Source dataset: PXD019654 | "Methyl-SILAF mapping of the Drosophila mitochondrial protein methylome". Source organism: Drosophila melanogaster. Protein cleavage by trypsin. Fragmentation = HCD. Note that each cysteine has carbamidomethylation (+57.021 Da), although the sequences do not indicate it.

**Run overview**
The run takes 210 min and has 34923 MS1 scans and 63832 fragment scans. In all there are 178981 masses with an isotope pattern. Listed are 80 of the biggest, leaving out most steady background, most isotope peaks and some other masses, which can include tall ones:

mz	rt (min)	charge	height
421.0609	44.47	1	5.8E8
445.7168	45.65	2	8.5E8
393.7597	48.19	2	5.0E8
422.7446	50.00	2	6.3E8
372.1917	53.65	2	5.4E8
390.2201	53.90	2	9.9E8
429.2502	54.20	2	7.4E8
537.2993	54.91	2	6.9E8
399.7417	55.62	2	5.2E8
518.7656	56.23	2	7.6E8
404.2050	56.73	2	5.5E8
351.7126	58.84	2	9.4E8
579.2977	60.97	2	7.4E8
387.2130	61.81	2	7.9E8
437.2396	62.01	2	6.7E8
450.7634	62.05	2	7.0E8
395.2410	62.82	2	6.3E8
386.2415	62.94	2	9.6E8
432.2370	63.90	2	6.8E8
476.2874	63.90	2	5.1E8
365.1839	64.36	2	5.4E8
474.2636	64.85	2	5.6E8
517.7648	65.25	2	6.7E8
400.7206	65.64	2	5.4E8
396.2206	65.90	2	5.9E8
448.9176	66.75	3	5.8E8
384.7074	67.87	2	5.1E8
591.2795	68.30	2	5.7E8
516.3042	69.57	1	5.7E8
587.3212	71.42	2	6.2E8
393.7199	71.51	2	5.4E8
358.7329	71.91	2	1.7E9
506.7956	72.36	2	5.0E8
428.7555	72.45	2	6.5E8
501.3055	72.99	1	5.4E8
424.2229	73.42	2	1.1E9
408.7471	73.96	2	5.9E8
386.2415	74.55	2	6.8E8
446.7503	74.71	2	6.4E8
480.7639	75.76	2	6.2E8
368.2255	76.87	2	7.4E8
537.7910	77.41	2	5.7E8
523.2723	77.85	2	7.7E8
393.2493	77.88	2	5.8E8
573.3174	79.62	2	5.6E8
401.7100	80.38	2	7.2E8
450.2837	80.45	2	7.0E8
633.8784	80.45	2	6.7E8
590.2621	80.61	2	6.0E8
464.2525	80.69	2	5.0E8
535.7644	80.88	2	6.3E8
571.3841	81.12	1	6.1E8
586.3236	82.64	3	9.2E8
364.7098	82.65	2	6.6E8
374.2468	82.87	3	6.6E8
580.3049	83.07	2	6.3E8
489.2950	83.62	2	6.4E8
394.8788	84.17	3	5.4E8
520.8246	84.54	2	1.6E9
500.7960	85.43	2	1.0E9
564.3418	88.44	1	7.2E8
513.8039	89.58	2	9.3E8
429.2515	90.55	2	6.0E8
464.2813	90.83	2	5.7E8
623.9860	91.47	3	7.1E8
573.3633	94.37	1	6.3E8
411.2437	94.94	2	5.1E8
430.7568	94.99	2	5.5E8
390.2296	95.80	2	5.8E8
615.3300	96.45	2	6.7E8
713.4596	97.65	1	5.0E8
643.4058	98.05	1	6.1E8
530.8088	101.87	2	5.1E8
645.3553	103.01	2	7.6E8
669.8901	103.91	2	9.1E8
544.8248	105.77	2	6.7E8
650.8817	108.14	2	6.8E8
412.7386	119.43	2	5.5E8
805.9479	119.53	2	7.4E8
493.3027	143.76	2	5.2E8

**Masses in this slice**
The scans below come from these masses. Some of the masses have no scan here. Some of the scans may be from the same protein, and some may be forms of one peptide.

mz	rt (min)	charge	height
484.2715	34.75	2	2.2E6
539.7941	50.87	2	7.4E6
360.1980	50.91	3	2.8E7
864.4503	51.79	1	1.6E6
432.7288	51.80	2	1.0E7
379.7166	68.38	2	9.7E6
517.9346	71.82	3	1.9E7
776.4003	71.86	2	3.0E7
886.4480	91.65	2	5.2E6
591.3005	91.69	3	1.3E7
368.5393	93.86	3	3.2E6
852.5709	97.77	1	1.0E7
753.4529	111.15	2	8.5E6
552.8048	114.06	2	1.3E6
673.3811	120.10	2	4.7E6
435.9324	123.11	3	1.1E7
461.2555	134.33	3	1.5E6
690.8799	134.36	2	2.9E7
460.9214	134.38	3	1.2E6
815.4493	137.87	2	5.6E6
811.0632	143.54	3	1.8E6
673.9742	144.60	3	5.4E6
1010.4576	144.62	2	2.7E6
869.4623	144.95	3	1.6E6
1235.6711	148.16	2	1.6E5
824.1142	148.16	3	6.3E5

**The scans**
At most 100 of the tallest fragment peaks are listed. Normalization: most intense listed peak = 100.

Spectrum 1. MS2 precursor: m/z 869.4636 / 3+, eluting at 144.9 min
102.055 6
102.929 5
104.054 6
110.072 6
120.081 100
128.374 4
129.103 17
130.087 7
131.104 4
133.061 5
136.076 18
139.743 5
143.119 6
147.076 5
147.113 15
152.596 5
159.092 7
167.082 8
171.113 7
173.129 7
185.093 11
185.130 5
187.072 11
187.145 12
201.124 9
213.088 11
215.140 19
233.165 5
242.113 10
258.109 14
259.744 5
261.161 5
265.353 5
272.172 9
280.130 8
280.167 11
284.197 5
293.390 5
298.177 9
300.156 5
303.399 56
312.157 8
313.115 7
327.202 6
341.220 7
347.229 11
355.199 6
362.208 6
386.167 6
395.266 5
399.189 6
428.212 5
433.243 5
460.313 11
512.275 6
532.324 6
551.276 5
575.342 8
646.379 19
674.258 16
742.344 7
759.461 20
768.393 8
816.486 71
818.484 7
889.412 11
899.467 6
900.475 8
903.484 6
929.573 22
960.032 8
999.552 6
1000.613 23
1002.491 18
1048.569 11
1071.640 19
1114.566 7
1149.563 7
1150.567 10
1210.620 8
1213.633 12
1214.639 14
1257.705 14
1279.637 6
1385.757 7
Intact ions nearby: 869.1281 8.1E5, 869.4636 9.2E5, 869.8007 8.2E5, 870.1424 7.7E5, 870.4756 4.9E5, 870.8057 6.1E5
First choice: SFKDYTFLFAGAGEAAIGIADLTVK with an M+1 precursor
Est. probability: 99%
Close rivals: nothing close
Peak annotations: 102.055 = Imm-E | 120.081 = Imm-F | 129.103 = y1-H2O | 130.087 = y1-NH3 | 136.076 = Imm-Y | 143.119 = int. IG-CO | 147.113 = y1 | 171.113 = int. IG | 173.129 = int. TV-CO | 185.130 = int. AI | 187.072 = int. GE | 187.145 = int. LT-CO | 201.124 = int. TV | 215.140 = int. LT | 233.165 = int. FL-CO | 258.109 = int. AGE | 261.161 = int. FL | 284.197 = int. IGI | 300.156 = int. IAD | 347.229 = y3 | 362.208 = int. TFL | 460.313 = y4 | 575.342 = y5 | 646.379 = y6 | 742.344 = b6 | 759.461 = y7 | 816.486 = y8 | 889.412 = b7 | 929.573 = y9 | 1000.613 = y10 | 1002.491 = b8 | 1071.640 = y11 | 1149.563 = b9 | 1150.567 = b9 isotope | 1257.705 = y13 | 1385.757 = y15

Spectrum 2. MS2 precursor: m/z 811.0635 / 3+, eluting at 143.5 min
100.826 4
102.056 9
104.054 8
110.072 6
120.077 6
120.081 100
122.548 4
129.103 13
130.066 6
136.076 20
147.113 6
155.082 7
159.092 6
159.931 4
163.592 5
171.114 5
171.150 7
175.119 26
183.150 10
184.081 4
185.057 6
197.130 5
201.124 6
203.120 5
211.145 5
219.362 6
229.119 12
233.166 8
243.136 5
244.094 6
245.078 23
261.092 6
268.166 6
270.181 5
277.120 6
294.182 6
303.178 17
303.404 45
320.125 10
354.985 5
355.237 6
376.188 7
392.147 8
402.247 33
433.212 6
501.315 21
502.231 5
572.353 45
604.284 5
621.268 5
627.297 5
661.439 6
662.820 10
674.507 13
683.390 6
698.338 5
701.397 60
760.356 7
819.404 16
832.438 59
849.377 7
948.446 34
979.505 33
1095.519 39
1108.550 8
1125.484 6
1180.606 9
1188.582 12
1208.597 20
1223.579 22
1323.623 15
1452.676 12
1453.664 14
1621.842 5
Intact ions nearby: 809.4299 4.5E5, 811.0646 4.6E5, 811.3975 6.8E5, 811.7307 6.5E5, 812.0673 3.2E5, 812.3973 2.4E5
First choice: VVGREYDEFIDEFMEAVVQR
Est. probability: 99%
Close rivals: nothing close
Peak annotations: 102.056 = Imm-E | 104.054 = Imm-M | 120.081 = Imm-F | 136.076 = Imm-Y | 171.114 = int. AV | 171.150 = a2 | 175.119 = y1 | 201.124 = int. ID-CO | 229.119 = int. ID | 245.078 = int. DE | 261.092 = int. ME | 270.181 = int. AVV | 277.120 = int. EF | 303.178 = y2 | 376.188 = int. FID | 392.147 = int. DEF | 402.247 = y3 | 501.315 = y4 | 572.353 = y5 | 683.390 = y6-H2O | 701.397 = y6 | 819.404 = b7 | 832.438 = y7 | 948.446 = b8 | 979.505 = y8 | 1095.519 = b9 | 1108.550 = y9 | 1180.606 = a10 | 1208.597 = b10 | 1223.579 = y10 | 1323.623 = b11 | 1452.676 = b12

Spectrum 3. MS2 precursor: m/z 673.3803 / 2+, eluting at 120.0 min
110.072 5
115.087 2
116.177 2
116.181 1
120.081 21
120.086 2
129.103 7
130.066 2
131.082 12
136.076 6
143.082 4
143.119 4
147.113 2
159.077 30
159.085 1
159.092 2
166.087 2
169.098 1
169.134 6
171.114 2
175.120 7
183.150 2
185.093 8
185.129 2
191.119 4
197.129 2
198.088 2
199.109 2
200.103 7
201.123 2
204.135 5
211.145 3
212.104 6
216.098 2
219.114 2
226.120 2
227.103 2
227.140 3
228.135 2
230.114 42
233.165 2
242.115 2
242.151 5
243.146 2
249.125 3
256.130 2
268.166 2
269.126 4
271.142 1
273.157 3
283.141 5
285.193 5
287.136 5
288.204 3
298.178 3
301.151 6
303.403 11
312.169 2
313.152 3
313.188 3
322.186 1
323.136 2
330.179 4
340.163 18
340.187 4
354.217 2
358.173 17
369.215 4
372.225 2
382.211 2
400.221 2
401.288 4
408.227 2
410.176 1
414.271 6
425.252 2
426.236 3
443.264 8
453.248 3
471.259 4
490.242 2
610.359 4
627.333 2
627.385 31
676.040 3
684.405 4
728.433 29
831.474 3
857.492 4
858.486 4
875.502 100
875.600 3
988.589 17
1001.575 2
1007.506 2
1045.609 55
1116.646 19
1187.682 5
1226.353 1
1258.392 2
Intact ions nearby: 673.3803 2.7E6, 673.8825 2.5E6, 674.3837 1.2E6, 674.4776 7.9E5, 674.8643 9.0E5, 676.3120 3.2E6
First choice: SAAAGIFTPEILR
Est. probability: 99%
Close rivals: nothing close
Peak annotations: 115.087 = int. AA-CO | 120.081 = Imm-F | 131.082 = a2 | 143.082 = int. AA | 143.119 = int. GI-CO | 159.077 = b2 | 171.114 = int. GI | 175.120 = y1 | 199.109 = int. TP | 200.103 = int. AAG | 212.104 = b3-H2O | 227.103 = int. PE | 230.114 = b3 | 242.151 = int. AGI | 249.125 = int. FT | 271.142 = int. AAAG | 273.157 = a4 | 283.141 = b4-H2O | 288.204 = y2 | 301.151 = b4 | 313.188 = int. AAGI | 330.179 = a5 | 340.163 = b5-H2O | 340.187 = int. PEI | 358.173 = b5 | 401.288 = y3 | 443.264 = a6 | 453.248 = b6-H2O | 471.259 = b6 | 610.359 = y5-NH3 | 627.385 = y5 | 728.433 = y6 | 857.492 = y7-H2O | 875.502 = y7 | 988.589 = y8 | 1045.609 = y9 | 1116.646 = y10 | 1187.682 = y11

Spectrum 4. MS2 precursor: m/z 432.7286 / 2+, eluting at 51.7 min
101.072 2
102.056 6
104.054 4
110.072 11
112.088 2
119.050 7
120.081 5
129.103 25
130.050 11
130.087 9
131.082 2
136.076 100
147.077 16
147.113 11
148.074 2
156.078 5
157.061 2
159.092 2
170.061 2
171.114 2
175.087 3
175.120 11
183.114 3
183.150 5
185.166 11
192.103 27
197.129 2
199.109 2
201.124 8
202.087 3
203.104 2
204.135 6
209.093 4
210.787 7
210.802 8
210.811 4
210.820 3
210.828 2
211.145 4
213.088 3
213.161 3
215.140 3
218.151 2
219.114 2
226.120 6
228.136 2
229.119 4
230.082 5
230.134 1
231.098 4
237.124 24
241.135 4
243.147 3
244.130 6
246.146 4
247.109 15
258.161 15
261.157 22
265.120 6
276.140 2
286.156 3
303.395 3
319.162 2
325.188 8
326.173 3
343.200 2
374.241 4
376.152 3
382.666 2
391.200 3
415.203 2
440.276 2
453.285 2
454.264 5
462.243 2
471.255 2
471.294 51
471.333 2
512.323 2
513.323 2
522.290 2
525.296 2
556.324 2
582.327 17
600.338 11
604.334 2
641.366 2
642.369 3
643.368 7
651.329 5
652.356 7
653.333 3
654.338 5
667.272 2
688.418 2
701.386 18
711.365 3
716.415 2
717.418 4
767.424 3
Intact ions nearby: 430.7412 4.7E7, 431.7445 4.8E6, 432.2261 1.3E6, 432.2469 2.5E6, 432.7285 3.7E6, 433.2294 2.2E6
First choice: YTEPLNK
Est. probability: 99%
Close rivals: nothing close
Peak annotations: 102.056 = Imm-E | 129.103 = y1-H2O | 130.087 = y1-NH3 | 136.076 = Imm-Y | 147.113 = y1 | 183.150 = int. PL-CO | 203.104 = int. TE-CO | 211.145 = int. PL | 213.088 = int. TE-H2O | 228.136 = int. LN | 231.098 = int. TE | 237.124 = a2 | 243.147 = y2-H2O | 244.130 = y2-NH3 | 247.109 = b2-H2O | 261.157 = y2 | 265.120 = b2 | 325.188 = int. PLN | 374.241 = y3 | 376.152 = b3-H2O | 453.285 = y4-H2O | 454.264 = y4-NH3 | 471.294 = y4 | 582.327 = y5-H2O | 600.338 = y5 | 701.386 = y6

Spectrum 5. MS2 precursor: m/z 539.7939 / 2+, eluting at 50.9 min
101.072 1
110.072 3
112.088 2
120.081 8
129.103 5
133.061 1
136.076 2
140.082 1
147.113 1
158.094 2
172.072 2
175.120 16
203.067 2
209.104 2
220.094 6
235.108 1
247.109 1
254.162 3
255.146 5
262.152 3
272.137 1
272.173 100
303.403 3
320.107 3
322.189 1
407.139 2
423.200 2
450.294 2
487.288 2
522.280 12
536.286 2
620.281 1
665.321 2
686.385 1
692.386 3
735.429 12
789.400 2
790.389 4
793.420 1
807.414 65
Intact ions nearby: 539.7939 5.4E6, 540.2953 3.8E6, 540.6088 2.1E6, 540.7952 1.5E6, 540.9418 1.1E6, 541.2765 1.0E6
First choice: GIDHIRDPR
Est. probability: 98%
Close rivals: nothing close
Peak annotations: 110.072 = Imm-H | 112.088 = Imm-R-NH3 | 158.094 = y1-NH3 | 175.120 = y1 | 254.162 = y2-H2O | 255.146 = y2-NH3 | 272.137 = int. RD | 272.173 = y2 | 423.200 = b4 | 522.280 = int. DHIR | 536.286 = b5 | 692.386 = b6 | 789.400 = b7-H2O | 790.389 = b7-NH3 | 807.414 = b7

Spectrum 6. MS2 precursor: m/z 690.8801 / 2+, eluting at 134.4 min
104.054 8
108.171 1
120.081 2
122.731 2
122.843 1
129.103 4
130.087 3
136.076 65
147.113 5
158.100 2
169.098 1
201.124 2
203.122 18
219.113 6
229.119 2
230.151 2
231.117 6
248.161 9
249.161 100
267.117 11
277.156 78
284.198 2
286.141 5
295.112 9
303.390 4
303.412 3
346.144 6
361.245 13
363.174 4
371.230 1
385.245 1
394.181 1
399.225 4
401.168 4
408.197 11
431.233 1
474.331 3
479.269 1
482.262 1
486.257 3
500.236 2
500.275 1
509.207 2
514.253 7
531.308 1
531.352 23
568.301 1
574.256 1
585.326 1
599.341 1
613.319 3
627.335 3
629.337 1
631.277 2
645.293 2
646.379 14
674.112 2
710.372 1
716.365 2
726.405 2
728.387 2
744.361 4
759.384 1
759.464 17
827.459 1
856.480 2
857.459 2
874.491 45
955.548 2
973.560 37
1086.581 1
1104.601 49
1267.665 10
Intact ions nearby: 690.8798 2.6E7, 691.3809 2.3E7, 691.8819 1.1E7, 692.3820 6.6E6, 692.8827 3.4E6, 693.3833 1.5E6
First choice: IYMVDIDGLLTK
Est. probability: 99%
Close rivals: nothing close
Peak annotations: 104.054 = Imm-M | 129.103 = y1-H2O | 130.087 = y1-NH3 | 136.076 = Imm-Y | 147.113 = y1 | 201.124 = int. DI-CO | 203.122 = int. MV-CO | 229.119 = int. DI | 230.151 = y2-H2O | 231.117 = int. MV | 248.161 = y2 | 249.161 = a2 | 267.117 = int. YM-CO | 277.156 = b2 | 284.198 = int. GLL | 286.141 = int. IDG | 295.112 = int. YM | 346.144 = int. MVD | 361.245 = y3 | 371.230 = y7-H2O^2 | 385.245 = int. GLLT | 394.181 = int. YMV | 399.225 = int. IDGL | 401.168 = int. DIDG | 408.197 = b3 | 474.331 = y4 | 509.207 = int. YMVD | 531.352 = y5 | 646.379 = y6 | 759.464 = y7 | 856.480 = y8-H2O | 857.459 = y8-NH3 | 874.491 = y8 | 955.548 = y9-H2O | 973.560 = y9 | 1086.581 = y10-H2O | 1104.601 = y10 | 1267.665 = y11

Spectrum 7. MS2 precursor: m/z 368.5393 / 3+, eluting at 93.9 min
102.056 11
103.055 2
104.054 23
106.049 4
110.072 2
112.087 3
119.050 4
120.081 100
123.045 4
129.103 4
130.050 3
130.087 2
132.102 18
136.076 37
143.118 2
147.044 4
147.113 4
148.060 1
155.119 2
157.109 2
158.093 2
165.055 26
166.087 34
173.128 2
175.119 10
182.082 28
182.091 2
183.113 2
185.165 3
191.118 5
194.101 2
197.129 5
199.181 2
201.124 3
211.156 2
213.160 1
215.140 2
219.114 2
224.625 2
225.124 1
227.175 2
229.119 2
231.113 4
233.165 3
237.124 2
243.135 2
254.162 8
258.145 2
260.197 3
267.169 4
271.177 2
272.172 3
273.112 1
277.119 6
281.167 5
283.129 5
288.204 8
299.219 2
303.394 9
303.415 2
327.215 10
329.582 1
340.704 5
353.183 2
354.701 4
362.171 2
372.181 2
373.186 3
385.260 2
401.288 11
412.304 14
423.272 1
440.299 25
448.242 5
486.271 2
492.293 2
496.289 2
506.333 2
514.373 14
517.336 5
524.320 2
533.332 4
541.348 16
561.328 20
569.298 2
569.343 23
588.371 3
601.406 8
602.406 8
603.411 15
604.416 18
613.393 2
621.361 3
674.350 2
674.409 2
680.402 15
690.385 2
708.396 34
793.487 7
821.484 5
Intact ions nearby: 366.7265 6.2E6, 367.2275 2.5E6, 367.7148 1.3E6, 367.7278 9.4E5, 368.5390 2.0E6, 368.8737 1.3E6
First choice: RPHGLFITY
Est. probability: 99%
Close rivals: nothing close
Peak annotations: 110.072 = Imm-H | 112.087 = Imm-R-NH3 | 120.081 = Imm-F | 136.076 = Imm-Y | 182.082 = y1 | 224.625 = b4^2 | 254.162 = b2 | 281.167 = b5^2 | 283.129 = y2 | 354.701 = b6^2 | 448.242 = b4 | 533.332 = a5 | 561.328 = b5 | 680.402 = a6 | 690.385 = b6-H2O | 708.396 = b6 | 793.487 = a7 | 821.484 = b7

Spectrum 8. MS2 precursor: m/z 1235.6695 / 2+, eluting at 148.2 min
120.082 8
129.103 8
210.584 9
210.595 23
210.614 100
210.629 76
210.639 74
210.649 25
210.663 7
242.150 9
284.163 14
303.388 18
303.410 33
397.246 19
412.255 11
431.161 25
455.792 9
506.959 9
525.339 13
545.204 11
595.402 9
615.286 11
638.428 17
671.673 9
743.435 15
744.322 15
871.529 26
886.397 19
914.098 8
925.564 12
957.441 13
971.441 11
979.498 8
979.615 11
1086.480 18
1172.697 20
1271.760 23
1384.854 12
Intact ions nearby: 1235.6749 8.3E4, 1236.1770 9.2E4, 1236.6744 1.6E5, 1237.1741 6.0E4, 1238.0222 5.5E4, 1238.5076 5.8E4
First choice: DINPMSDLAEIVSTIKPSVLIGAS
Est. probability: 90%
Close rivals: nothing close
Peak annotations: 743.435 = y8 | 871.529 = y9 | 886.397 = b8 | 957.441 = b9 | 1086.480 = b10 | 1172.697 = y12 | 1271.760 = y13 | 1384.854 = y14

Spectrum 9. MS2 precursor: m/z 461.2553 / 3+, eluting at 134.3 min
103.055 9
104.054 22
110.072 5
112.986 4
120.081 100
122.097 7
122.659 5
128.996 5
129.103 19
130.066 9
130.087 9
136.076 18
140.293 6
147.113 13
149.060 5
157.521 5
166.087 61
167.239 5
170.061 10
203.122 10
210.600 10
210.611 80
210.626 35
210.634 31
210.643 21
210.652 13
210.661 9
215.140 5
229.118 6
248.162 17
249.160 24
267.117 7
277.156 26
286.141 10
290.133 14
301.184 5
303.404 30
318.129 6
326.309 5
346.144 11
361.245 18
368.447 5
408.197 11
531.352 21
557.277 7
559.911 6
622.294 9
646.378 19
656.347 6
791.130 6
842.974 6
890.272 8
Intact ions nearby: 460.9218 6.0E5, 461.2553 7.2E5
First choice: IYMVDIDGLLTK with an M+1 precursor
Est. probability: 99%
Close rivals: nothing close
Peak annotations: 104.054 = Imm-M | 129.103 = y1-H2O | 130.087 = y1-NH3 | 136.076 = Imm-Y | 147.113 = y1 | 248.162 = y2 | 249.160 = a2 | 277.156 = b2 | 286.141 = int. IDG | 346.144 = int. MVD | 361.245 = y3 | 408.197 = b3 | 531.352 = y5 | 622.294 = b5 | 646.378 = y6

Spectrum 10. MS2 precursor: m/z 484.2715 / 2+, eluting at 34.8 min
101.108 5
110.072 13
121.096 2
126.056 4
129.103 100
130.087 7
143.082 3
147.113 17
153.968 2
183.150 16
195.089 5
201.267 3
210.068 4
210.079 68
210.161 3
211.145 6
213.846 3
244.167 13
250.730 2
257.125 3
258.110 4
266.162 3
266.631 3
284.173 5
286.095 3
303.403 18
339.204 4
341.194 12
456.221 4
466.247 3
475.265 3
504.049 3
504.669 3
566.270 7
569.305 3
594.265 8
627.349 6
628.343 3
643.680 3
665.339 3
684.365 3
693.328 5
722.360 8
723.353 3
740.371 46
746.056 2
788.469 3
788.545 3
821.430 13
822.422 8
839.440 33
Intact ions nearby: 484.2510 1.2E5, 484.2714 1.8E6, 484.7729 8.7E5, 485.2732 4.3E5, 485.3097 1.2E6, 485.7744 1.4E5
First choice: KVGNLDGHK
Est. probability: 99%
Close rivals: nothing close
Peak annotations: 101.108 = a1 | 110.072 = Imm-H | 129.103 = y1-H2O | 130.087 = y1-NH3 | 147.113 = y1 | 210.161 = b2-H2O | 211.145 = b2-NH3 | 266.162 = y2-H2O | 284.173 = y2 | 341.194 = y3 | 456.221 = y4 | 475.265 = precursor-H2O^2 | 569.305 = y5 | 627.349 = b6 | 665.339 = y6-H2O | 684.365 = b7 | 722.360 = y7-H2O | 740.371 = y7 | 821.430 = b8 | 839.440 = y8

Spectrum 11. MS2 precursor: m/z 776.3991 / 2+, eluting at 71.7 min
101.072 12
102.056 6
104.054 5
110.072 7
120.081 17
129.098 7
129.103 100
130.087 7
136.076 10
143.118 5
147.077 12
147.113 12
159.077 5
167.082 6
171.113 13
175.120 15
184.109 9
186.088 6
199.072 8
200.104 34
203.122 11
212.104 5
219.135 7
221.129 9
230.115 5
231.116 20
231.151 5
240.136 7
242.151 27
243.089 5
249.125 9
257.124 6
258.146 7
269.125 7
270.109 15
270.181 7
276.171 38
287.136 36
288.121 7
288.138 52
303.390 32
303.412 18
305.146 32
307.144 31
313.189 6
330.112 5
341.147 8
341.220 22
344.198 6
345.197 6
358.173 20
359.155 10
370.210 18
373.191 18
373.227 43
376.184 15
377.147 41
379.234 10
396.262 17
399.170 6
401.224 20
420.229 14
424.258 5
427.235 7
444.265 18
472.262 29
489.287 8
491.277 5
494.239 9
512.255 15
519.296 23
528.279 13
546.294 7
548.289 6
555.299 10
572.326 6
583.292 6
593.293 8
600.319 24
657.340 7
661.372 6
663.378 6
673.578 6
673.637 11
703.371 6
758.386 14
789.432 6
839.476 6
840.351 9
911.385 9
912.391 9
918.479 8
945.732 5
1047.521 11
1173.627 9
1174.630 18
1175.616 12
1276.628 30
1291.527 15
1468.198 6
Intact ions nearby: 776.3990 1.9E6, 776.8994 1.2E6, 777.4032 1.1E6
First choice: FKTQEEQLQLCK
Est. probability: 90%
Close rivals: nothing close
Peak annotations: 101.072 = Imm-Q | 102.056 = Imm-E | 120.081 = Imm-F | 129.103 = y1-H2O | 130.087 = y1-NH3 | 147.113 = y1 | 276.171 = b2 | 307.144 = y2 | 420.229 = y3 | 548.289 = y4 | 661.372 = y5 | 789.432 = y6 | 918.479 = y7 | 1047.521 = y8 | 1276.628 = y10

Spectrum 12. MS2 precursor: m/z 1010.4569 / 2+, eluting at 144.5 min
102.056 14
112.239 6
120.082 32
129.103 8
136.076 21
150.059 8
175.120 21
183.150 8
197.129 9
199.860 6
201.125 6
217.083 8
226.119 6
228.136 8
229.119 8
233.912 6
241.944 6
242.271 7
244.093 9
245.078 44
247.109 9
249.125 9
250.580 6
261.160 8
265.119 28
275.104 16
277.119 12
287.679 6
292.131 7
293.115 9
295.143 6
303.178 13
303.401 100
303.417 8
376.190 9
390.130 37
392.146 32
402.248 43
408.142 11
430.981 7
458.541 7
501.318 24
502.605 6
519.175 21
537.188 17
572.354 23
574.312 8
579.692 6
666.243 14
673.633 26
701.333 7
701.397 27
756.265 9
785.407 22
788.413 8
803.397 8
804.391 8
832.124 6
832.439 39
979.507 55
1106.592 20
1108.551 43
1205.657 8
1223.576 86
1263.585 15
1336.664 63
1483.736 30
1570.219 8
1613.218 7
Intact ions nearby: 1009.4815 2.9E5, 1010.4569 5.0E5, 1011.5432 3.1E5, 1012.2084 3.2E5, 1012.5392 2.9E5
Against scan 2, the neutral mass is about 411.27 Da lighter. Recurring here: that scan's y3, y4, y5, y6, y7, y8, y9 and y10. Moved by the same mass: scan 2's b7 to 408.142 (b3 here), b8 to 537.188 (b4 here).
First choice: EYDEFIDEFMEAVVQR
Est. probability: 99%
Close rivals: nothing close
Peak annotations: 102.056 = a1 | 120.082 = Imm-F | 136.076 = Imm-Y | 175.120 = y1 | 201.125 = int. ID-CO | 217.083 = int. DE-CO | 228.136 = int. VQ | 229.119 = int. ID | 245.078 = int. DE | 249.125 = int. EF-CO | 261.160 = int. FI | 265.119 = a2 | 275.104 = b2-H2O | 277.119 = int. EF | 293.115 = b2 | 303.178 = y2 | 376.190 = int. FID | 390.130 = b3-H2O | 392.146 = int. DEF | 402.248 = y3 | 408.142 = b3 | 501.318 = y4 | 519.175 = b4-H2O | 537.188 = b4 | 572.354 = y5 | 666.243 = b5-H2O | 701.397 = y6 | 832.439 = y7 | 979.507 = y8 | 1108.551 = y9 | 1223.576 = y10 | 1336.664 = y11 | 1483.736 = y12

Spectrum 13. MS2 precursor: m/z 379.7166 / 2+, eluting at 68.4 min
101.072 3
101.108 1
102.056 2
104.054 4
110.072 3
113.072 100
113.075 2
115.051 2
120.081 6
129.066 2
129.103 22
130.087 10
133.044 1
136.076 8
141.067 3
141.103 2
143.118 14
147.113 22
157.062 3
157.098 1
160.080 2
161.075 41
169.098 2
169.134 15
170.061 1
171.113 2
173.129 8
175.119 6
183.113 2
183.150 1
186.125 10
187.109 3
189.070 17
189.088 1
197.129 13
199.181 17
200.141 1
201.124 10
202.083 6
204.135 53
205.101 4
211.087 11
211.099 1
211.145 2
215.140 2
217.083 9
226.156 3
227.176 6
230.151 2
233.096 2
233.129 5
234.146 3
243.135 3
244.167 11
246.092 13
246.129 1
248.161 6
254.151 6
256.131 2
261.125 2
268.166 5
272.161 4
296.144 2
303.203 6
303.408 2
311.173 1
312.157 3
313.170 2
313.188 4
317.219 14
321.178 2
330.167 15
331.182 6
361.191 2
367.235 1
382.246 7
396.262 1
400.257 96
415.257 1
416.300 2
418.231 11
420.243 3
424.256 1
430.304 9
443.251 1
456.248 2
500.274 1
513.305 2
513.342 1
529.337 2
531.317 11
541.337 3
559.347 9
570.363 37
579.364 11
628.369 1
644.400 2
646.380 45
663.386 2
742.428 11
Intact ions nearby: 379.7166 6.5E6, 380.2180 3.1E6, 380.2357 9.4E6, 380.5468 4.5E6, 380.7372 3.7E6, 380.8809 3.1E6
First choice: GMGIPVGK
Est. probability: 99%
Close rivals: nothing close
Peak annotations: 101.108 = Imm-K | 104.054 = Imm-M | 129.103 = y1-H2O | 130.087 = y1-NH3 | 147.113 = y1 | 161.075 = a2 | 186.125 = y2-H2O | 187.109 = y2-NH3 | 189.070 = b2 | 204.135 = y2 | 246.092 = b3 | 254.151 = int. PVG | 268.166 = int. GIP | 303.203 = y3 | 367.235 = int. GIPV | 382.246 = y4-H2O | 400.257 = y4 | 513.342 = y5 | 570.363 = y6

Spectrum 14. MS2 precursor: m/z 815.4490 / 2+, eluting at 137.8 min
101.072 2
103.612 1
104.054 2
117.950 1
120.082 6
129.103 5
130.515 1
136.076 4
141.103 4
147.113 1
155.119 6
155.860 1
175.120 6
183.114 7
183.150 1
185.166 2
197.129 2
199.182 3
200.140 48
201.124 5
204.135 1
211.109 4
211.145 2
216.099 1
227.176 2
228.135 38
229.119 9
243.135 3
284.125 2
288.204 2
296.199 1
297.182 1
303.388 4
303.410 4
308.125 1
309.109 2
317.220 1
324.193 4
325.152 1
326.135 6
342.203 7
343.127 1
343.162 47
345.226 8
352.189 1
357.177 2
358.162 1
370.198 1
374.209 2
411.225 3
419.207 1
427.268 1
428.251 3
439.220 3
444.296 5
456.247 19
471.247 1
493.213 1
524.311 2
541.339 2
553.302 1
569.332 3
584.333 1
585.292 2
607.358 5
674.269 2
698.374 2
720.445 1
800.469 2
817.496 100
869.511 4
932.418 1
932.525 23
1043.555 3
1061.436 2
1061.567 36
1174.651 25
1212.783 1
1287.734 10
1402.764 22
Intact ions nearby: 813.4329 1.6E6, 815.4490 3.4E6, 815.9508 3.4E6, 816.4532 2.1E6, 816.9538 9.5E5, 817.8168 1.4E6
First choice: NIDLLEDPLYVGLR
Est. probability: 99%
Close rivals: nothing close
Peak annotations: 136.076 = Imm-Y | 175.120 = y1 | 183.150 = int. PL-CO | 199.182 = int. LL-CO | 200.140 = a2 | 201.124 = int. ID-CO | 211.109 = b2-NH3 | 211.145 = int. PL | 227.176 = int. LL | 228.135 = b2 | 229.119 = int. ID | 243.135 = int. LE | 288.204 = y2 | 325.152 = b3-H2O | 326.135 = b3-NH3 | 342.203 = int. IDL | 343.162 = b3 | 345.226 = y3 | 358.162 = int. LED | 374.209 = int. PLY | 427.268 = y4-NH3 | 428.251 = a4 | 439.220 = b4-NH3 | 444.296 = y4 | 456.247 = b4 | 471.247 = int. DLLE | 541.339 = a5 | 569.332 = b5 | 607.358 = y5 | 698.374 = b6 | 720.445 = y6 | 800.469 = y7-NH3 | 817.496 = y7 | 932.525 = y8 | 1043.555 = y9-H2O | 1061.567 = y9 | 1174.651 = y10 | 1287.734 = y11 | 1402.764 = y12

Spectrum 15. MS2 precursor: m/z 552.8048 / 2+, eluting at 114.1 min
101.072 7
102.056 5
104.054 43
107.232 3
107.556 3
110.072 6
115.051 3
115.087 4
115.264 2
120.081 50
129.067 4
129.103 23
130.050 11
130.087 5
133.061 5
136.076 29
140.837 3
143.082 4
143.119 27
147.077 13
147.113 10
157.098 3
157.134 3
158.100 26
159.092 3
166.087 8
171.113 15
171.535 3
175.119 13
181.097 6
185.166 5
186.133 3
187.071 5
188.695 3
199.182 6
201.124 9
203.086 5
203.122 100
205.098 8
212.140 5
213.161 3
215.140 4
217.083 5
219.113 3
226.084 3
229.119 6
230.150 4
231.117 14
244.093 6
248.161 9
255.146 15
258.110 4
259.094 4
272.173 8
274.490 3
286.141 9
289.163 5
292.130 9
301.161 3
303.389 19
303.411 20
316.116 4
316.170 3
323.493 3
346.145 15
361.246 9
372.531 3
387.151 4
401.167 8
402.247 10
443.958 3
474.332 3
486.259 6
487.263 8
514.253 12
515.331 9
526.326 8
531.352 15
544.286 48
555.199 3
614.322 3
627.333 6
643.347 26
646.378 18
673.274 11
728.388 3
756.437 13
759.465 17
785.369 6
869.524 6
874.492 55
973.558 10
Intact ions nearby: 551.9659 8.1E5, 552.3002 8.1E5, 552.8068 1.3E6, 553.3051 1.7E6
Against scan 6, the neutral mass is about 276.15 Da lighter. The peaks in common include scan 6's y2, y3, y4, y5, y6, y7, y8 and y9.
First choice: MVDIDGLLTK
Est. probability: 99%
Close rivals: nothing close
Peak annotations: 104.054 = Imm-M | 129.103 = y1-H2O | 130.087 = y1-NH3 | 147.113 = y1 | 203.122 = a2 | 230.150 = y2-H2O | 231.117 = b2 | 248.161 = y2 | 286.141 = int. IDG | 346.145 = b3 | 361.246 = y3 | 401.167 = int. DIDG | 474.332 = y4 | 531.352 = y5 | 544.286 = precursor-NH3^2 | 646.378 = y6 | 759.465 = y7 | 874.492 = y8 | 973.558 = y9

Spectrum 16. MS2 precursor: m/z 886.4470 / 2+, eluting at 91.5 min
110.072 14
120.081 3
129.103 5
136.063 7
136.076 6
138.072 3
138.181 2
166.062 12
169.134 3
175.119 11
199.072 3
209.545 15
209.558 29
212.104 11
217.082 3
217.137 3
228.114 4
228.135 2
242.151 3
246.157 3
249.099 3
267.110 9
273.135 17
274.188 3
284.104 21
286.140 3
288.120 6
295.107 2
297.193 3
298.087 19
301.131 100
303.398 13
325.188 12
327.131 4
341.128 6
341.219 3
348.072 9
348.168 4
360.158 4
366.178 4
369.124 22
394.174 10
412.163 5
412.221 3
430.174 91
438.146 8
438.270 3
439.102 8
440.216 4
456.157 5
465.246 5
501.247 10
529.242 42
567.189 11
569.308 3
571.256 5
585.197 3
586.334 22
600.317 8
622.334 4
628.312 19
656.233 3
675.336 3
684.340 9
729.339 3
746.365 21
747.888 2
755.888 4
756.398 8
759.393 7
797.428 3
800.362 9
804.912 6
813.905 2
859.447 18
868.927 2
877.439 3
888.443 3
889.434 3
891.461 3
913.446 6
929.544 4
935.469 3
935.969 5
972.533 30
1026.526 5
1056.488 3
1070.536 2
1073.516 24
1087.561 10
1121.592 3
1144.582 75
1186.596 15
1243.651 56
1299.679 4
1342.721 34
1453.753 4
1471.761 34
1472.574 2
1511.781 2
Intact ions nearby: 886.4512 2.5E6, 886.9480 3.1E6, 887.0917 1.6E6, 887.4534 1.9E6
First choice: YHEVVGDIICPSQVR
Est. probability: 99%
Close rivals: nothing close
Peak annotations: 110.072 = Imm-H | 136.076 = Imm-Y | 175.119 = y1 | 228.135 = int. QV | 249.099 = int. HE-H2O | 267.110 = int. HE | 273.135 = a2 | 274.188 = y2 | 286.140 = int. GDI | 301.131 = b2 | 348.168 = int. HEV-H2O | 366.178 = int. HEV | 412.163 = b3-H2O | 412.221 = int. PSQV | 430.174 = b3 | 465.246 = int. HEVV | 501.247 = a4 | 529.242 = b4 | 569.308 = y5-NH3 | 586.334 = y5 | 600.317 = a5 | 622.334 = y11^2 | 628.312 = b5 | 729.339 = y6-NH3 | 746.365 = y6 | 800.362 = b7 | 804.912 = y14^2 | 859.447 = y7 | 877.439 = precursor-H2O^2 | 913.446 = b8 | 972.533 = y8 | 1026.526 = b9 | 1070.536 = y9-NH3 | 1087.561 = y9 | 1144.582 = y10 | 1243.651 = y11 | 1342.721 = y12 | 1453.753 = y13-H2O | 1471.761 = y13

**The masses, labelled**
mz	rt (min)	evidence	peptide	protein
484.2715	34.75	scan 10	KVGNLDGHK	Men-b
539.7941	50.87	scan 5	GIDHIRDPR	Men-b
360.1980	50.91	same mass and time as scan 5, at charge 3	GIDHIRDPR	Men-b
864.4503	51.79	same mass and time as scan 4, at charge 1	YTEPLNK	Men-b
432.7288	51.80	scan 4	YTEPLNK	Men-b
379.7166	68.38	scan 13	GMGIPVGK	Men-b
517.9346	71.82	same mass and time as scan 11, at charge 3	FKTQEEQLQLCK	Men-b
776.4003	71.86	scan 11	FKTQEEQLQLCK	Men-b
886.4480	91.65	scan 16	YHEVVGDIICPSQVR	Men-b
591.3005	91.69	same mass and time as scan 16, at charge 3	YHEVVGDIICPSQVR	Men-b
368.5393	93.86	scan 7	RPHGLFITY	Men-b
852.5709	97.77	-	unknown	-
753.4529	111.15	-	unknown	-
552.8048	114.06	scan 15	MVDIDGLLTK	Men-b
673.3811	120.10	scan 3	SAAAGIFTPEILR	Men-b
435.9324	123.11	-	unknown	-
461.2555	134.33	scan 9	IYMVDIDGLLTK with an M+1 precursor	Men-b
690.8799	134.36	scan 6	IYMVDIDGLLTK	Men-b
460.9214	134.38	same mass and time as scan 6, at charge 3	IYMVDIDGLLTK	Men-b
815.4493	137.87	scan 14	NIDLLEDPLYVGLR	Men-b
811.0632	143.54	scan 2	VVGREYDEFIDEFMEAVVQR	Men-b
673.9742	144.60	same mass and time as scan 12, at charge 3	EYDEFIDEFMEAVVQR	Men-b
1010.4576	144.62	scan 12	EYDEFIDEFMEAVVQR	Men-b
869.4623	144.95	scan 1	SFKDYTFLFAGAGEAAIGIADLTVK with an M+1 precursor	Men-b
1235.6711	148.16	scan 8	DINPMSDLAEIVSTIKPSVLIGAS	Men-b
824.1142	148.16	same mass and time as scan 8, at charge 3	DINPMSDLAEIVSTIKPSVLIGAS	Men-b

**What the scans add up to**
- Scans 1, 2, 3, 4, 5, 6, 7, 8, 9, 10, 11, 12, 13, 14, 15 and 16: 15 peptides of Malic enzyme (Men-b, E1JIZ4). These scans cover residues 38-61, 86-97, 103-109, 157-165, 204-211, 237-250, 254-273, 329-353, 369-380, 383-391 and 397-432 of its 624 residues.